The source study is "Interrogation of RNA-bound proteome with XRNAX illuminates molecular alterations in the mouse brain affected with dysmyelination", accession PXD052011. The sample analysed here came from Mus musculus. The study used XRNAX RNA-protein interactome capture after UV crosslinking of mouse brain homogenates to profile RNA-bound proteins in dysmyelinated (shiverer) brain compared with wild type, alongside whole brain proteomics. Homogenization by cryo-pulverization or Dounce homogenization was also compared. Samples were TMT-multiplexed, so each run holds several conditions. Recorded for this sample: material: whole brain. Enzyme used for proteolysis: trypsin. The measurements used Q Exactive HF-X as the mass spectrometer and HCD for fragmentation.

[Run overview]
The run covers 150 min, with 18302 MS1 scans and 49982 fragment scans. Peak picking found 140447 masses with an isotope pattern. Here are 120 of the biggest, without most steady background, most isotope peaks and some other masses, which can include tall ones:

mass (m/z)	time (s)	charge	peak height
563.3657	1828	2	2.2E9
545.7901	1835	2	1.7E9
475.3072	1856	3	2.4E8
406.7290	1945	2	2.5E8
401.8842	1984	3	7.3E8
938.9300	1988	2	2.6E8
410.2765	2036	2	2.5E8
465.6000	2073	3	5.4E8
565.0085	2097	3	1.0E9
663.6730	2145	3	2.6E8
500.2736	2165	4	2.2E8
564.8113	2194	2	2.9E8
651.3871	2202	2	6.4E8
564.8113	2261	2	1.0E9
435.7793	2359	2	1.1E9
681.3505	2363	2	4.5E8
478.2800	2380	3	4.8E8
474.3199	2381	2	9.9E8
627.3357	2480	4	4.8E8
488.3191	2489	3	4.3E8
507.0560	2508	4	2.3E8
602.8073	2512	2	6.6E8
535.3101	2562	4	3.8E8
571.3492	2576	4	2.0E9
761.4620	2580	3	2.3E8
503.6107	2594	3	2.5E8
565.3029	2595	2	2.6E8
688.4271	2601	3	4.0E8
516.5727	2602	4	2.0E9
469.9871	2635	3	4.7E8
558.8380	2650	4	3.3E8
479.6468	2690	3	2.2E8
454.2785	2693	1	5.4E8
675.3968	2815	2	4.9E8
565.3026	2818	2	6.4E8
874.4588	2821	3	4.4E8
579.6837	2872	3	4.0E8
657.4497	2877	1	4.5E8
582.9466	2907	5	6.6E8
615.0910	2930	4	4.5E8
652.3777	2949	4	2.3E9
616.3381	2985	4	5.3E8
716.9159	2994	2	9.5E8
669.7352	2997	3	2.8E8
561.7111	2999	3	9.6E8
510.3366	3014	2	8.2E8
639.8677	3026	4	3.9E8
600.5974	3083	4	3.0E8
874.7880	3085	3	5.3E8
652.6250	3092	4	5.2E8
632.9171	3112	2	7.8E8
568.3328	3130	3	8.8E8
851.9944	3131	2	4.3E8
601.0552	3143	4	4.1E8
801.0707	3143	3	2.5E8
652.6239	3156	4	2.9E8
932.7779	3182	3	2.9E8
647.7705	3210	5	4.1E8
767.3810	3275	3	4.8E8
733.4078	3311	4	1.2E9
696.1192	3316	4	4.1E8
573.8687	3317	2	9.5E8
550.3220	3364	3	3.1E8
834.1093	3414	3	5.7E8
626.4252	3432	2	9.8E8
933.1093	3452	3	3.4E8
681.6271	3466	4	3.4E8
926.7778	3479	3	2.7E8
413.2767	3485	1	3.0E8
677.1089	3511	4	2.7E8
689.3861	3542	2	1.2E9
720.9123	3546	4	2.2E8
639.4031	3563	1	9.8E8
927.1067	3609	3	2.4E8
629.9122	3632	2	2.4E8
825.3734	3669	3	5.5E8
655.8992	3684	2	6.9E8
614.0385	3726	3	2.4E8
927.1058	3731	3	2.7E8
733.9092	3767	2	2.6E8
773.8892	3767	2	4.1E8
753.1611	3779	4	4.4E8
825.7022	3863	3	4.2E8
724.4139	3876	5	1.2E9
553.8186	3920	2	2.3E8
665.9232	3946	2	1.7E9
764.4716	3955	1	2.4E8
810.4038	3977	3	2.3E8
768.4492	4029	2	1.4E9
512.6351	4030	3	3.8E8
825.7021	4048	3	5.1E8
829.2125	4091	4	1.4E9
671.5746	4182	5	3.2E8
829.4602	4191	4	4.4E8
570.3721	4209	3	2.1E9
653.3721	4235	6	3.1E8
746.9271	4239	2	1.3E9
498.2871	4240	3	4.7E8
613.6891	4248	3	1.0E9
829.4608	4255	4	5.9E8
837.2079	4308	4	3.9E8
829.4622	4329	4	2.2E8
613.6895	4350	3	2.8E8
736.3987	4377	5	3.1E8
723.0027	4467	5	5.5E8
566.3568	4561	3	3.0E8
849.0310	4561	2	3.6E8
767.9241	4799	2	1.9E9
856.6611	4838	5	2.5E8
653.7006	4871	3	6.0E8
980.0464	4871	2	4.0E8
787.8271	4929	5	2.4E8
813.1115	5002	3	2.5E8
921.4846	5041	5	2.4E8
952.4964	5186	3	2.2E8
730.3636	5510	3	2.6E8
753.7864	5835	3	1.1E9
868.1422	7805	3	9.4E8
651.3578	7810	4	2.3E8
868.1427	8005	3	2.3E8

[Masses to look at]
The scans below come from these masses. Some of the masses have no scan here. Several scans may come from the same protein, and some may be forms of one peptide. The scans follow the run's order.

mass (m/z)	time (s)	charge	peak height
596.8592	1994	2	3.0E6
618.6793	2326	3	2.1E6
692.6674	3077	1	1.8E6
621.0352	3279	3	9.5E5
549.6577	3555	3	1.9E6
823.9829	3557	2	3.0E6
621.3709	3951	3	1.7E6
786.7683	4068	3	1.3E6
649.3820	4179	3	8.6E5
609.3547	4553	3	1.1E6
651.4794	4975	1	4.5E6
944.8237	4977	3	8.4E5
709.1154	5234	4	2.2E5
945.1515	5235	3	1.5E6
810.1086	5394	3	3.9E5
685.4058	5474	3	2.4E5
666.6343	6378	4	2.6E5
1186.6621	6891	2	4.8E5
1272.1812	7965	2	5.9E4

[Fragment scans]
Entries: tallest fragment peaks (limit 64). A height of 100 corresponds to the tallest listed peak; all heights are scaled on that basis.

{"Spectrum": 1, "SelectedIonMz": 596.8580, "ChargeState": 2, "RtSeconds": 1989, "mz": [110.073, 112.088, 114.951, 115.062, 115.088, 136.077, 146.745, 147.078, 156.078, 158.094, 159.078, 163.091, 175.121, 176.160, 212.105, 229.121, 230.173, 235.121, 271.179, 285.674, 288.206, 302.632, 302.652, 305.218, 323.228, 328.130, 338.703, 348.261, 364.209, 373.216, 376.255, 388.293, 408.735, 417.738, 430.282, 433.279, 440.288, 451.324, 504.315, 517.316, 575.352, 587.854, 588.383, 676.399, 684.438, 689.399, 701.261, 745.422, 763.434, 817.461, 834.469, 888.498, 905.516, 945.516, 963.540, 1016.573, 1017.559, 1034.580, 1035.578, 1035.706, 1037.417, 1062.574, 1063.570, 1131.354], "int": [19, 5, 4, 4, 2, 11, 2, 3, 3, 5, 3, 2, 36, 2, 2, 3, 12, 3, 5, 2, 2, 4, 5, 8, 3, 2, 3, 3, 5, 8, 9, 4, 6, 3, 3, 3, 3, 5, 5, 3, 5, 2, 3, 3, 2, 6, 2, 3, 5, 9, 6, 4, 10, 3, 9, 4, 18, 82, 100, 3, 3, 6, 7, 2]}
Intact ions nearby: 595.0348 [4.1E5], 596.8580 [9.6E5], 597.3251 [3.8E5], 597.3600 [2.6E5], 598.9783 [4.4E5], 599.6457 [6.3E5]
Possible identities:
- [TMTpro]-AQATSAALR [0.99]
From: Sodium- and chloride-dependent glycine transporter 2 (Slc6a5, Q761V0)
Labelled peaks:
mz,ion
175.121,y1 +R
288.206,y2 +L
430.282,y4 +AA
517.316,y5 +S
689.399,y7 +AT
817.461,y8 +Q
376.255,b1 +[TMTpro]-A
504.315,b2 +Q
575.352,b3 +A
676.399,b4 +T
763.434,b5 +S
834.469,b6 +A
905.516,b7 +A
158.094,y1-NH3
271.179,y2-NH3
745.422,b5-H2O
348.261,a1
587.854,parent-H2O^2
112.088,Imm-R-NH3
305.218,intact tag

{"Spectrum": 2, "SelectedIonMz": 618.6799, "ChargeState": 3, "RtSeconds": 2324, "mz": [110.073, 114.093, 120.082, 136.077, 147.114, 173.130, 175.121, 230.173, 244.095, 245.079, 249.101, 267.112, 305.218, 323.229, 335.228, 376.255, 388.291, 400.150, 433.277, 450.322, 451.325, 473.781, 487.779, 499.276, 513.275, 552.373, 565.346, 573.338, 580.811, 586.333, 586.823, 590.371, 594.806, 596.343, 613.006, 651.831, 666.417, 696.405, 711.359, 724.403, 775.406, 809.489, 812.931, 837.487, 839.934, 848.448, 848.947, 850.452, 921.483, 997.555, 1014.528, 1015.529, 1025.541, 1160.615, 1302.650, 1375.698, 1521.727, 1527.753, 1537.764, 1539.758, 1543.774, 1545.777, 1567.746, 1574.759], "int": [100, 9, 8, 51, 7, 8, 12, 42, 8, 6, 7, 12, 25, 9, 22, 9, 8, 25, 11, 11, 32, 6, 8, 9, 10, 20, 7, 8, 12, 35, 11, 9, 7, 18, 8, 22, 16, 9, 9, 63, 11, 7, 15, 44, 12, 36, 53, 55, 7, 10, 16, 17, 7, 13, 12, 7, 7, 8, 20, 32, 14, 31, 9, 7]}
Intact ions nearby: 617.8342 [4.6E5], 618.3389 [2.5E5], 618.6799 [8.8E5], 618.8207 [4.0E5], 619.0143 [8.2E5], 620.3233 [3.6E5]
Possible identities:
- [TMTpro]-REFSGGSYNTK[TMTpro] [0.90]
From: Serine/threonine-protein kinase MRCK alpha (Cdc42bpa, Q3UU96)
Labelled peaks:
mz,ion
451.325,y1 +K[TMTpro]
552.373,y2 +T
666.417,y3 +N
1025.541,b7
513.275,b7^2
594.806,b8^2 +Y
1302.650,b9 +N
651.831,b9^2
1375.698,y10-H2O
573.338,b2-NH3
921.483,b6-NH3
997.555,a7
613.006,parent-NH3^3
120.082,Imm-F
136.077,Imm-Y
305.218,intact tag

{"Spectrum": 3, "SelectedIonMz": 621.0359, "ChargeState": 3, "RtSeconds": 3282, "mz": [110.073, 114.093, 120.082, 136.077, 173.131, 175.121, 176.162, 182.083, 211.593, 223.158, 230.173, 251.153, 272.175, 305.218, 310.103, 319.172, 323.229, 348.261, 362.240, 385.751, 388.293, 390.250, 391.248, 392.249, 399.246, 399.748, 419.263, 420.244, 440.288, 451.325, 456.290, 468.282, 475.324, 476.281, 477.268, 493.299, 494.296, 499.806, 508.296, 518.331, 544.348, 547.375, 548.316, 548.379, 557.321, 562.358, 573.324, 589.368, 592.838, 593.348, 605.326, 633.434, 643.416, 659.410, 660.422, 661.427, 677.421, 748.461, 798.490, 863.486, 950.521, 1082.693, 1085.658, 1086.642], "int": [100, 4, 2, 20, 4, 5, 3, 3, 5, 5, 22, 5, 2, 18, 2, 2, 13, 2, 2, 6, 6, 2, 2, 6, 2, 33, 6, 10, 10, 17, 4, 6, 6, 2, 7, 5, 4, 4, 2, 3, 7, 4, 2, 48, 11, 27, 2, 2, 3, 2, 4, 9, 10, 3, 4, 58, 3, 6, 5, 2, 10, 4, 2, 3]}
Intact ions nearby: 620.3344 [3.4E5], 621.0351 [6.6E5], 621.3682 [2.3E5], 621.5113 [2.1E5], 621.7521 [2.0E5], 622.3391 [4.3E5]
Possible identities:
- [TMTpro]-GISVHISN[Deamidated]AEPK[TMTpro] [0.99]
From: TAR DNA-binding protein 43 (Tardbp, Q921F2)
Labelled peaks:
mz,ion
451.325,y1 +K[TMTpro]
548.379,y2 +P
677.421,y3 +E
748.461,y4 +A
863.486,y5 +N[Deamidated]
950.521,y6 +S
362.240,b1 +[TMTpro]-G
475.324,b2 +I
562.358,b3 +S
661.427,b4 +V
798.490,b5 +H
399.748,b5^2
456.290,b6^2 +I
499.806,b7^2 +S
557.321,b8^2 +N[Deamidated]
592.838,b9^2 +A
659.410,y3-H2O
544.348,b3-H2O
643.416,b4-H2O
548.316,b8-H2O^2
633.434,a4
223.158,int. HI-CO
251.153,int. HI
110.073,Imm-H
305.218,intact tag

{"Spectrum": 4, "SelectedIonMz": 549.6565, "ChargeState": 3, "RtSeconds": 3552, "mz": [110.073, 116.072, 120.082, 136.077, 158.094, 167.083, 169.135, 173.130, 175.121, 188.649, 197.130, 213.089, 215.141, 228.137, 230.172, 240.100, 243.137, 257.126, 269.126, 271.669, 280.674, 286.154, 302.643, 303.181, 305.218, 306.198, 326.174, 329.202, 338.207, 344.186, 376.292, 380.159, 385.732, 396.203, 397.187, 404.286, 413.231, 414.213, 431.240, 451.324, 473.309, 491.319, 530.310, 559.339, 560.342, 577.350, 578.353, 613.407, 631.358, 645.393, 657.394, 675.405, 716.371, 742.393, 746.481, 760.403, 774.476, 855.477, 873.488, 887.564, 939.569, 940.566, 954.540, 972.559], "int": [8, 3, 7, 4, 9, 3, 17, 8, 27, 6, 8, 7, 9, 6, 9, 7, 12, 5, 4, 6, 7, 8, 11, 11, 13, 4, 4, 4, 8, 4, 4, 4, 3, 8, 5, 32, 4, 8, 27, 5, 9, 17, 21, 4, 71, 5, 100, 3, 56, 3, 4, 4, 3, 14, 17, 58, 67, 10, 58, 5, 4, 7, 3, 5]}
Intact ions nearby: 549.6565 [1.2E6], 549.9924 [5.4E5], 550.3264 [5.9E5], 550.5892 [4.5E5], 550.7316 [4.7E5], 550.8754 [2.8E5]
Possible identities:
- [TMTpro]-VSSPVLETVQQR [0.99]
From: Serine/arginine repetitive matrix protein 2 (Srrm2, Q8BTI8)
Labelled peaks:
mz,ion
175.121,y1 +R
303.181,y2 +Q
431.240,y3 +Q
530.310,y4 +V
631.358,y5 +T
760.403,y6 +E
873.488,y7 +L
972.559,y8 +V
404.286,b1 +[TMTpro]-V
491.319,b2 +S
578.353,b3 +S
675.405,b4 +P
774.476,b5 +V
887.564,b6 +L
158.094,y1-NH3
286.154,y2-NH3
413.231,y3-H2O
414.213,y3-NH3
742.393,y6-H2O
855.477,y7-H2O
954.540,y8-H2O
473.309,b2-H2O
560.342,b3-H2O
657.394,b4-H2O
376.292,a1
746.481,a5
169.135,int. PV-CO
197.130,int. PV
215.141,int. LE-CO
228.137,int. VQ
243.137,int. LE
257.126,int. QQ
326.174,int. LET-H2O
344.186,int. LET
305.218,intact tag

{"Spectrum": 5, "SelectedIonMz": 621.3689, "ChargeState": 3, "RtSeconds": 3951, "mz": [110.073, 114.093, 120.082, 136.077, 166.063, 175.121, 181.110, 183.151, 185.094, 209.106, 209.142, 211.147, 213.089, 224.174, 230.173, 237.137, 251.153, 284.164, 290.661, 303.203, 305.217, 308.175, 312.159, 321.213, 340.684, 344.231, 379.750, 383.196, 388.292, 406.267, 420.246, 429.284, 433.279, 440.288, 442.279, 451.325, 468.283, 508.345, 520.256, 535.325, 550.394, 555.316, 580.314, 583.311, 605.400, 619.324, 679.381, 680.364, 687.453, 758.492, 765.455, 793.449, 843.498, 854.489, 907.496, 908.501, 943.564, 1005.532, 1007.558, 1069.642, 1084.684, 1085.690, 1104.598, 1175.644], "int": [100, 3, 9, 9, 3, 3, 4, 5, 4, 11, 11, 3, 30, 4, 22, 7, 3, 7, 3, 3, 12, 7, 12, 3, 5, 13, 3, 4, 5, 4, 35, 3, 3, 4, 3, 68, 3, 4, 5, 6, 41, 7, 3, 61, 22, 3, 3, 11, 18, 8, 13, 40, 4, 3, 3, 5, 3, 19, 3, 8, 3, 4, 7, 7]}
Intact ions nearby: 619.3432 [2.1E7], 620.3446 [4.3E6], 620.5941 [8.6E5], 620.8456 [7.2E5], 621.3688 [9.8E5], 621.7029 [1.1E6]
Possible identities: unknown

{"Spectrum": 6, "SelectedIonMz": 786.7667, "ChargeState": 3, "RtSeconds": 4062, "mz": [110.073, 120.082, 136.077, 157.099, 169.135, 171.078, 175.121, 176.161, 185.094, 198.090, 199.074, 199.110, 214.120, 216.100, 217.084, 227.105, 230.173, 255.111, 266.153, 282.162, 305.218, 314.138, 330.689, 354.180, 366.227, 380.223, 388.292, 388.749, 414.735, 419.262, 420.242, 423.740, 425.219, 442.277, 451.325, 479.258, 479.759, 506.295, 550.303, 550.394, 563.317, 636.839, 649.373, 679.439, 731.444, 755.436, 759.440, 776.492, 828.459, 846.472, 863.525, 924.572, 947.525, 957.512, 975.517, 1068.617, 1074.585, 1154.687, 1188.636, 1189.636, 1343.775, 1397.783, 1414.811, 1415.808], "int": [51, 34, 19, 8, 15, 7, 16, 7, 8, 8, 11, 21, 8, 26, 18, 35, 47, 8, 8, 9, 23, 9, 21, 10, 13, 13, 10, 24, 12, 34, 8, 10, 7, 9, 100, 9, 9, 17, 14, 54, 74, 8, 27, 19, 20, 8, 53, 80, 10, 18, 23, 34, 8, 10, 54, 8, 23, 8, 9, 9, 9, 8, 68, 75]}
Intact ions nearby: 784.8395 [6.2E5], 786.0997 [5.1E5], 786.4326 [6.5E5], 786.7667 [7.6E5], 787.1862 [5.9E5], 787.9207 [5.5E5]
Possible identities:
- [TMTpro]-NSGPVSEVNTGFSPEVK[TMTpro] at M+2 [0.80]
- [TMTpro]-NSGPVSEVN[Deamidated]TGFSPEVK[TMTpro] at M+1 [0.20]
From: Serine/arginine repetitive matrix protein 2 (Srrm2, Q8BTI8)
Labelled peaks, assuming the first:
mz,ion
451.325,y1 +K[TMTpro]
550.394,y2 +V
679.439,y3 +E
776.492,y4 +P
388.749,y4^2
863.525,y5 +S
419.262,b1 +[TMTpro]-N
506.295,b2 +S
563.317,b3 +G
759.440,b5 +PV
846.472,b6 +S
975.517,b7 +E
1074.585,b8 +V
1188.636,b9 +N
828.459,b6-H2O
957.512,b7-H2O
731.444,a5
947.525,a7
157.099,int. SP-CO
185.094,int. SP
198.090,int. NT-H2O
199.074,int. SE-H2O
199.110,int. PE-CO
214.120,int. VN
216.100,int. NT
217.084,int. SE
227.105,int. PE
314.138,int. SPE
120.082,Imm-F
305.218,intact tag
1189.636,b9 M+1

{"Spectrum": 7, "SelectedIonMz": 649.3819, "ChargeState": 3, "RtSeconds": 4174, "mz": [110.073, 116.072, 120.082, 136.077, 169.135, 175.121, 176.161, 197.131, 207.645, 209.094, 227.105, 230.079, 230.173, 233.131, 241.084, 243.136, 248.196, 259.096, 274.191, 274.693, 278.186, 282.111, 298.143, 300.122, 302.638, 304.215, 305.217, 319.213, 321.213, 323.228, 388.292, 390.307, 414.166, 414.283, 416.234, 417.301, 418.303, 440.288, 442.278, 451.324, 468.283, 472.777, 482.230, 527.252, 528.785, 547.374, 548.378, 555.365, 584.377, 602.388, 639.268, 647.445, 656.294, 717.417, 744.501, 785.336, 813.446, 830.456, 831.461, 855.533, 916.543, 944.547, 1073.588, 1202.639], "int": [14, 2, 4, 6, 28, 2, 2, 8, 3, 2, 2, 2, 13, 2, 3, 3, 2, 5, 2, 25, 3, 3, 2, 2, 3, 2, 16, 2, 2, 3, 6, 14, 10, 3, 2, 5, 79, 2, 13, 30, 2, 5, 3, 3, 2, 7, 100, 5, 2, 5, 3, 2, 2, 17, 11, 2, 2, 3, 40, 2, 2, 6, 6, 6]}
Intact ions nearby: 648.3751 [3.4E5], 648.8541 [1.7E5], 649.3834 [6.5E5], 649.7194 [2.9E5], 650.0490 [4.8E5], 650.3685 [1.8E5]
Possible identities:
- [TMTpro]-IPSDNLEEPVPK[TMTpro] [0.99]
From: Activity-dependent neuroprotector homeobox protein (Adnp, Q9Z103)
Labelled peaks:
mz,ion
451.324,y1 +K[TMTpro]
548.378,y2 +P
274.693,y2^2
647.445,y3 +V
744.501,y4 +P
418.303,b1 +[TMTpro]-I
602.388,b3 +PS
717.417,b4 +D
831.461,b5 +N
944.547,b6 +L
1073.588,b7 +E
1202.639,b8 +E
855.533,y5-H2O
584.377,b3-H2O
813.446,b5-H2O
390.307,a1
169.135,int. PV-CO
197.131,int. PV
209.094,int. EP-H2O
227.105,int. EP
230.079,int. DN
241.084,int. EE-H2O
243.136,int. LE
259.096,int. EE
282.111,int. PSD-H2O
300.122,int. PSD
414.166,int. PSDN
527.252,int. PSDNL
656.294,int. PSDNLE
305.217,intact tag

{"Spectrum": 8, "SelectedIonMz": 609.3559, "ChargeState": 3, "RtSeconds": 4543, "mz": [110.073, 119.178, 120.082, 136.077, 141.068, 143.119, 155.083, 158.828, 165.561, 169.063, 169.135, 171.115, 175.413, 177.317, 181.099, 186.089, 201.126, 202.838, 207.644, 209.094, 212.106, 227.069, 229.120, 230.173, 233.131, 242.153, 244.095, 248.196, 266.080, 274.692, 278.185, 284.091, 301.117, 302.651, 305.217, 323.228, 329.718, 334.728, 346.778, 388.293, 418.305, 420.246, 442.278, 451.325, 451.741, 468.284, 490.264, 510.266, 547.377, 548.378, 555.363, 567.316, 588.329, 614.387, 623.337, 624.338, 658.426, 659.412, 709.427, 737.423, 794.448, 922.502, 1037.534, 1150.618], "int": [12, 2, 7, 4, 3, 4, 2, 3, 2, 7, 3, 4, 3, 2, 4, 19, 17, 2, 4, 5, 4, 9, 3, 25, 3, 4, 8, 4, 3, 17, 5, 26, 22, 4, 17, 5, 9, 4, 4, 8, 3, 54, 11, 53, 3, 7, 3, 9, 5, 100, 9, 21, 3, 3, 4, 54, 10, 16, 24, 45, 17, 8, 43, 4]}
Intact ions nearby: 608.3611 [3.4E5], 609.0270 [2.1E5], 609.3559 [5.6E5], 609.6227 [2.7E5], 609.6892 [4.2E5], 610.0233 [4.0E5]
Possible identities:
- [TMTpro]-N[Deamidated]FGIGQDIQPK[TMTpro] [0.99]
From: Large ribosomal subunit protein eL8 (Rpl7a, P12970)
Labelled peaks:
mz,ion
451.325,y1 +K[TMTpro]
548.378,y2 +P
274.692,y2^2
420.246,b1 +[TMTpro]-N[Deamidated]
567.316,b2 +F
624.338,b3 +G
737.423,b4 +I
794.448,b5 +G
922.502,b6 +Q
1037.534,b7 +D
1150.618,b8 +I
658.426,y3-H2O
659.412,y3-NH3
709.427,a4
143.119,int. GI-CO
171.115,int. GI
186.089,int. GQ
201.126,int. DI-CO
229.120,int. DI
242.153,int. IQ
244.095,int. QD
301.117,int. GQD
120.082,Imm-F
305.217,intact tag

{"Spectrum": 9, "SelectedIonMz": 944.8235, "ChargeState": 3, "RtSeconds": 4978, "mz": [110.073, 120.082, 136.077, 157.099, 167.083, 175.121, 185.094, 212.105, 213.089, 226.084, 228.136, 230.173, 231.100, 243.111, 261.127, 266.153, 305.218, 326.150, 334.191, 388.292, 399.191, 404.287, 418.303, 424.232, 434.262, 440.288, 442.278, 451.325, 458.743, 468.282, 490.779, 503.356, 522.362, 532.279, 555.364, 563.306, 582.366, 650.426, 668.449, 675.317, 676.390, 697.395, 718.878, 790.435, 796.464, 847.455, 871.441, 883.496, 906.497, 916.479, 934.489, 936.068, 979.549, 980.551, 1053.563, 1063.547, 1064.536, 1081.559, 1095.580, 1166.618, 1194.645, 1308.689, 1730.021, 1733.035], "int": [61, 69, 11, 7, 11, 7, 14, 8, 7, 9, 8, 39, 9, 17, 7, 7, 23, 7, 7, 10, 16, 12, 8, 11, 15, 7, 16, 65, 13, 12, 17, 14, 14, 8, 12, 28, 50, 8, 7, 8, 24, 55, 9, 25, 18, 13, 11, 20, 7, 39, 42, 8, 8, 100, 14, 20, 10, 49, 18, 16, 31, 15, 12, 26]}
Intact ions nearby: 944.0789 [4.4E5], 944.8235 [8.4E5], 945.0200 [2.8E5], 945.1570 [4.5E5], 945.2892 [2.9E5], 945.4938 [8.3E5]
Possible identities:
- [TMTpro]-EELNGSFLNQTEADPSVDMK[TMTpro] [0.99]
From: Serine/arginine repetitive matrix protein 2 (Srrm2, Q8BTI8)
Labelled peaks:
mz,ion
451.325,y1 +K[TMTpro]
582.366,y2 +M
697.395,y3 +D
796.464,y4 +V
883.496,y5 +S
980.551,y6 +P
490.779,y6^2
1095.580,y7 +D
1166.618,y8 +A
434.262,b1 +[TMTpro]-E
563.306,b2 +E
676.390,b3 +L
790.435,b4 +N
847.455,b5 +G
934.489,b6 +S
1081.559,b7 +F
1194.645,b8 +L
1308.689,b9 +N
916.479,b6-H2O
1063.547,b7-H2O
1064.536,b7-NH3
906.497,a6
1053.563,a7
157.099,int. PS-CO
167.083,int. PS-H2O
185.094,int. PS
213.089,int. DP
228.136,int. LN
231.100,int. TE
243.111,int. NQ
399.191,int. DPSV
120.082,Imm-F
305.218,intact tag

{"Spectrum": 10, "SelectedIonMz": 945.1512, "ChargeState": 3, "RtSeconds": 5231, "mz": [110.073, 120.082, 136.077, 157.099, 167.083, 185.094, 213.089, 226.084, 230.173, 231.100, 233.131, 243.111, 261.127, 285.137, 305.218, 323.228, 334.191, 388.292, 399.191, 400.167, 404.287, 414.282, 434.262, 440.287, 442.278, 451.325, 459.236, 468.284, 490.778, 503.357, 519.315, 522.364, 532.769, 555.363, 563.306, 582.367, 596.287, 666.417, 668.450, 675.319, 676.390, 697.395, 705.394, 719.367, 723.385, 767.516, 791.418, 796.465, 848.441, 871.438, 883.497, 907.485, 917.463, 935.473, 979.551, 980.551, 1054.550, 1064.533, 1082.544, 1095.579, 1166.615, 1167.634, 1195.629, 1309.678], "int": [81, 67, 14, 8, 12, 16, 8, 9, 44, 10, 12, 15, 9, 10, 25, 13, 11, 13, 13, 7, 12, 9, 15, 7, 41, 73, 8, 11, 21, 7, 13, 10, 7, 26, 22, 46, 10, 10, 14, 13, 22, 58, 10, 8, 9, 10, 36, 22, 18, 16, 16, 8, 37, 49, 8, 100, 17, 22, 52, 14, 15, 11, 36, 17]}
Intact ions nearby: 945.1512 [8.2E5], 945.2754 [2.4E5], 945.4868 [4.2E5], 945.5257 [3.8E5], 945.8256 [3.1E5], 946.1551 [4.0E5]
Relative to scan 9, the neutral mass is about 0.98 Da heavier. Recurring here: that scan's y2, y3, y4, y5, y6, y6^2, y7 and y8. Shifted by that mass: scan 9's b4 to 791.418, b5 to 848.441, b6 to 935.473, b7 to 1082.544, b8 to 1195.629.
Possible identities:
- [TMTpro]-EELN[Deamidated]GSFLNQTEADPSVDMK[TMTpro] [0.99]
From: Serine/arginine repetitive matrix protein 2 (Srrm2, Q8BTI8)
Labelled peaks:
mz,ion
451.325,y1 +K[TMTpro]
582.367,y2 +M
697.395,y3 +D
796.465,y4 +V
883.497,y5 +S
980.551,y6 +P
490.778,y6^2
1095.579,y7 +D
1166.615,y8 +A
434.262,b1 +[TMTpro]-E
563.306,b2 +E
676.390,b3 +L
791.418,b4 +N[Deamidated]
848.441,b5 +G
935.473,b6 +S
1082.544,b7 +F
1195.629,b8 +L
1309.678,b9 +N
917.463,b6-H2O
1064.533,b7-H2O
907.485,a6
1054.550,a7
1167.634,a8
157.099,int. PS-CO
167.083,int. PS-H2O
185.094,int. PS
213.089,int. DP
231.100,int. TE
243.111,int. NQ
399.191,int. DPSV
120.082,Imm-F
305.218,intact tag

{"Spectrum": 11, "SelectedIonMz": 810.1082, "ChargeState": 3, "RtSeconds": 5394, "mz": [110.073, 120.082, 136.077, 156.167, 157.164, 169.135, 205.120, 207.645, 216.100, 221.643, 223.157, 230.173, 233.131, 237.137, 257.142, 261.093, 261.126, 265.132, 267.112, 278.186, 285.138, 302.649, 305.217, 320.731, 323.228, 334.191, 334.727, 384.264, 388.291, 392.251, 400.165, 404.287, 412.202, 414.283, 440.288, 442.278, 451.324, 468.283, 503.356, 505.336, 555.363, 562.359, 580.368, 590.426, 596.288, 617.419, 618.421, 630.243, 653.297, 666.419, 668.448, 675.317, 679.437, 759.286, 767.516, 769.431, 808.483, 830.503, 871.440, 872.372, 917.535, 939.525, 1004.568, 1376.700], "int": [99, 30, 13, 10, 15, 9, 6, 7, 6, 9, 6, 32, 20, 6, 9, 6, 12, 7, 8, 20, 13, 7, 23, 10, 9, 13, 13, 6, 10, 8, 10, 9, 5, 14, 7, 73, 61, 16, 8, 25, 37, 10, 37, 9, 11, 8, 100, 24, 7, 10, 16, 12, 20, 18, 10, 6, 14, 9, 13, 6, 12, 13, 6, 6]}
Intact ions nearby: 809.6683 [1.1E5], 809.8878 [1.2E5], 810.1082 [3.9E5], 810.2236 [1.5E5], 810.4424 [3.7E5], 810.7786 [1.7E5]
Possible identities:
- [TMTpro]-SLLPN[Deamidated]SSQDELMEVEK[TMTpro] [0.98]
From: Serine/arginine repetitive matrix protein 2 (Srrm2, Q8BTI8)
Labelled peaks:
mz,ion
451.324,y1 +K[TMTpro]
580.368,y2 +E
679.437,y3 +V
808.483,y4 +E
939.525,y5 +M
392.251,b1 +[TMTpro]-S
505.336,b2 +L
618.421,b3 +L
830.503,b5 +PN[Deamidated]
917.535,b6 +S
1004.568,b7 +S
1376.700,b10 +QDE
562.359,y2-H2O
590.426,a3
630.243,int. PN[Deamidated]SSQD
305.217,intact tag

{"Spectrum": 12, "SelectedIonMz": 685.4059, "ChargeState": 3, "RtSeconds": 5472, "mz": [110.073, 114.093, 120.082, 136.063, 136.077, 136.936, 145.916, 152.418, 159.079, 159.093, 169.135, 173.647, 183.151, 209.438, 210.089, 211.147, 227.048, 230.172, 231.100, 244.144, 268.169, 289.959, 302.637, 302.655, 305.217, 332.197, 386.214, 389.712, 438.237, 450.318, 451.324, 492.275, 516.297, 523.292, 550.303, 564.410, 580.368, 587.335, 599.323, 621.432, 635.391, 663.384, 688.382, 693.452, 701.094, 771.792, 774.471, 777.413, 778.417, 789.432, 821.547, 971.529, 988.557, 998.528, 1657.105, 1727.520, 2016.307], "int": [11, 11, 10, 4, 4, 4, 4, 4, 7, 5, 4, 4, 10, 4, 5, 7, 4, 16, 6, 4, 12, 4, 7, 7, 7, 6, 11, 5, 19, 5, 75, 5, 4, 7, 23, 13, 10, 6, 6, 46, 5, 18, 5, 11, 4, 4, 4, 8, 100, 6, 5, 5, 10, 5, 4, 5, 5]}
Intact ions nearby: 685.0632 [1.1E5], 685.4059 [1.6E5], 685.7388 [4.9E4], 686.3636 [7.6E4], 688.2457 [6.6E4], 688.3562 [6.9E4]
Possible identities:
- [TMTpro]-NMIDPLGTSSLGLK[TMTpro] [0.99]
From: Sodium- and chloride-dependent glycine transporter 2 (Slc6a5, Q761V0)
Labelled peaks:
mz,ion
451.324,y1 +K[TMTpro]
564.410,y2 +L
621.432,y3 +G
821.547,y5 +SL
550.303,b2 +[TMTpro]-NM
663.384,b3 +I
778.417,b4 +D
988.557,b6 +PL
971.529,b6-NH3
635.391,a3
159.079,int. GT
183.151,int. PL-CO
211.147,int. PL
268.169,int. PLG
305.217,intact tag

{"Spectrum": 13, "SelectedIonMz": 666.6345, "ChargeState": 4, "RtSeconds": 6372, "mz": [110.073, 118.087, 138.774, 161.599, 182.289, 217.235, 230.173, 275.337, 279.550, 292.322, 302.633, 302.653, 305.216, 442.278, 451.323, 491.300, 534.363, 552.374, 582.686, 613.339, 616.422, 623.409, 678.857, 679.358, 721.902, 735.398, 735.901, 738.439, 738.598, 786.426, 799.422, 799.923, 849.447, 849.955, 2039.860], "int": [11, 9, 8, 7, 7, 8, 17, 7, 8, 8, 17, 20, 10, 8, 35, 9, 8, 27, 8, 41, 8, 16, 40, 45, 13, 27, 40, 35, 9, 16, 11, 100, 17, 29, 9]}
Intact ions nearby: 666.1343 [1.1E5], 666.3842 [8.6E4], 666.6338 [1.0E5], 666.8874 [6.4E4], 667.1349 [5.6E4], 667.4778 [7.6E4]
Possible identities:
- [TMTpro]-DK[TMTpro]EEDMLEVLLDATK[TMTpro] at M+2 [0.99]
From: Tenascin-R (Tnr, Q8BYI9)
Labelled peaks:
mz,ion
451.323,y1 +K[TMTpro]
552.374,y2 +T
623.409,y3 +A
738.439,y4 +D
491.300,b3^2 +[TMTpro]-DK[TMTpro]E
613.339,b5^2 +ED
678.857,b6^2 +M
735.398,b7^2 +L
799.923,b8^2 +E
849.447,b9^2 +V
534.363,y2-H2O
305.216,intact tag
679.358,b6^2 M+1
735.901,b7^2 M+1
849.955,b9^2 M+1

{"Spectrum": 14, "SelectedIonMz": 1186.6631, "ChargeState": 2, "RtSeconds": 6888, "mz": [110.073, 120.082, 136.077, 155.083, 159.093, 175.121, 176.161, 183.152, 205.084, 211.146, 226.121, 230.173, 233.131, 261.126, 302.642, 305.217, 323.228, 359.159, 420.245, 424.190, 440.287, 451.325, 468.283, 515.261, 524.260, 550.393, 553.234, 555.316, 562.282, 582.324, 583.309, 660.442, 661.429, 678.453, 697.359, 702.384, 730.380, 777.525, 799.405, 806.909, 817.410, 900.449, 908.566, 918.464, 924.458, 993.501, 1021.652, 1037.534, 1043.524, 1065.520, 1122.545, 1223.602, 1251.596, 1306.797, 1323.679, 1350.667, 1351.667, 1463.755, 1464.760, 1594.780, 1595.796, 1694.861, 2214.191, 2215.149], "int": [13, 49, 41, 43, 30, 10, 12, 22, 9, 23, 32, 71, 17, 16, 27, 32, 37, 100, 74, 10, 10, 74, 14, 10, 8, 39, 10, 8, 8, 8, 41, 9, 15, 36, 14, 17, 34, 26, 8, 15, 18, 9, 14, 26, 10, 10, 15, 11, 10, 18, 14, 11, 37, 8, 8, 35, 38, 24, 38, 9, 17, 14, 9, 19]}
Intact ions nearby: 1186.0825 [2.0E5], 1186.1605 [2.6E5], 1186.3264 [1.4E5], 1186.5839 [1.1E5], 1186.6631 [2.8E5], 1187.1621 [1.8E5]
Possible identities:
- [TMTpro]-DYFSTFGEVLMVQVK[TMTpro] at M+1 [0.99]
From: TAR DNA-binding protein 43 (Tardbp, Q921F2)
Labelled peaks:
mz,ion
451.325,y1 +K[TMTpro]
550.393,y2 +V
678.453,y3 +Q
777.525,y4 +V
908.566,y5 +M
1021.652,y6 +L
1306.797,y9 +GEV
420.245,b1 +[TMTpro]-D
583.309,b2 +Y
730.380,b3 +F
817.410,b4 +S
918.464,b5 +T
1065.520,b6 +F
1122.545,b7 +G
1251.596,b8 +E
1350.667,b9 +V
1463.755,b10 +L
1594.780,b11 +M
660.442,y3-H2O
661.429,y3-NH3
799.405,b4-H2O
900.449,b5-H2O
555.316,a2
702.384,a3
1037.534,a6
1223.602,a8
120.082,Imm-F
136.077,Imm-Y
305.217,intact tag
1351.667,b9 M+1
1464.760,b10 M+1
1595.796,b11 M+1

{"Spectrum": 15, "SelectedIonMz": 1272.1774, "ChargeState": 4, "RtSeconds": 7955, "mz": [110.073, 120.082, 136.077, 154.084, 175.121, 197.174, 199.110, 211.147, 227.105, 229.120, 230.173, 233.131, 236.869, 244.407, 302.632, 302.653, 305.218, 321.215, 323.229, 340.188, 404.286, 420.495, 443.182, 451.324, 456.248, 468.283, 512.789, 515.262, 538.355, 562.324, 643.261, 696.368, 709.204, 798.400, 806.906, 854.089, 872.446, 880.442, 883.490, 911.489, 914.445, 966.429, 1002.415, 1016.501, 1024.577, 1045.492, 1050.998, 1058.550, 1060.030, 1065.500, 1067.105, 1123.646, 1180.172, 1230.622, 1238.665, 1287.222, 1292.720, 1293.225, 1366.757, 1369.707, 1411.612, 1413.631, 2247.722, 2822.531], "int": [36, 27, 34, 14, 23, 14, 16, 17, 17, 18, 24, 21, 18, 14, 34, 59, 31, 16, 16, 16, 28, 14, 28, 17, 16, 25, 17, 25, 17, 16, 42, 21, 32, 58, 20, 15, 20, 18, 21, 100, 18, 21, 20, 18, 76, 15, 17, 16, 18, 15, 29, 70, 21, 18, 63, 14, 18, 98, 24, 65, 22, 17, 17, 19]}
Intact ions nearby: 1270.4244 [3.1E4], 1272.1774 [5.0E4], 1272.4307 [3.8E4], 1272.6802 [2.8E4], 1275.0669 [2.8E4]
Possible identities:
- [TMTpro]-YSDQLIVDMPTEDAELDLFPELIGTEEIIK[TMTpro]EEEYGK[TMTpro] at M+1 [0.90]
From: Receptor-type tyrosine-protein phosphatase zeta (Ptprz1, B9EKR1)
Labelled peaks:
mz,ion
451.324,y1 +K[TMTpro]
1058.550,y6
1067.105,y13^2
1180.172,y15^2 +LI
1293.225,y17^2 +PE
1366.757,y18^2 +F
468.283,b1 +[TMTpro]-Y
798.400,b4 +SDQ
911.489,b5 +L
1024.577,b6 +I
1123.646,b7 +V
1238.665,b8 +D
1369.707,b9 +M
456.248,y5-H2O^2
883.490,a5
199.110,int. PT
227.105,int. PE
229.120,int. LD
340.188,int. PEL
443.182,int. PTED
643.261,int. PTEDAE
120.082,Imm-F
136.077,Imm-Y
305.218,intact tag

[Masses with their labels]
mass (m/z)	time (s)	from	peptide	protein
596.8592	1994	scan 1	[TMTpro]-AQATSAALR	Slc6a5
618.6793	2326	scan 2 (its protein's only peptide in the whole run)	[TMTpro]-REFSGGSYNTK[TMTpro]	Cdc42bpa (rests on one peptide)
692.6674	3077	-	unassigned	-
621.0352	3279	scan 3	[TMTpro]-GISVHISN[Deamidated]AEPK[TMTpro]	Tardbp
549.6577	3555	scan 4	[TMTpro]-VSSPVLETVQQR	Srrm2
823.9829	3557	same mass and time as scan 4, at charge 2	[TMTpro]-VSSPVLETVQQR	Srrm2
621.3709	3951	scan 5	unassigned	-
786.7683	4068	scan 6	[TMTpro]-NSGPVSEVNTGFSPEVK[TMTpro] at M+2 (uncertain)	Srrm2
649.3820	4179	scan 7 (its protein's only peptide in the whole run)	[TMTpro]-IPSDNLEEPVPK[TMTpro]	Adnp (rests on one peptide)
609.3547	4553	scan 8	[TMTpro]-N[Deamidated]FGIGQDIQPK[TMTpro]	Rpl7a
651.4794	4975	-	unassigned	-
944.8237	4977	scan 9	[TMTpro]-EELNGSFLNQTEADPSVDMK[TMTpro]	Srrm2
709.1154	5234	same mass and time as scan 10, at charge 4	[TMTpro]-EELN[Deamidated]GSFLNQTEADPSVDMK[TMTpro]	Srrm2
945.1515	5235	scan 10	[TMTpro]-EELN[Deamidated]GSFLNQTEADPSVDMK[TMTpro]	Srrm2
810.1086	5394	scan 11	[TMTpro]-SLLPN[Deamidated]SSQDELMEVEK[TMTpro]	Srrm2
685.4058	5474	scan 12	[TMTpro]-NMIDPLGTSSLGLK[TMTpro]	Slc6a5
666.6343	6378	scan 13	[TMTpro]-DK[TMTpro]EEDMLEVLLDATK[TMTpro] at M+2	Tnr
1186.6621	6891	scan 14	[TMTpro]-DYFSTFGEVLMVQVK[TMTpro] at M+1	Tardbp
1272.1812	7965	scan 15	[TMTpro]-YSDQLIVDMPTEDAELDLFPELIGTEEIIK[TMTpro]EEEYGK[TMTpro] at M+1	Ptprz1

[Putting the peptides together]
- Scans 1 and 12: 2 peptides of Sodium- and chloride-dependent glycine transporter 2 (Slc6a5, Q761V0). These scans cover residues 89-97 and 774-787 of its 799 residues.
- Scans 3 and 14: 2 peptides of TAR DNA-binding protein 43 (Tardbp, Q921F2). These scans cover residues 122-136 and 252-263 of its 414 residues.
- Scans 4, 6, 9, 10 and 11: 4 peptides of Serine/arginine repetitive matrix protein 2 (Srrm2, Q8BTI8). These scans cover residues 1188-1203, 1293-1329 and 1358-1369 of its 2703 residues.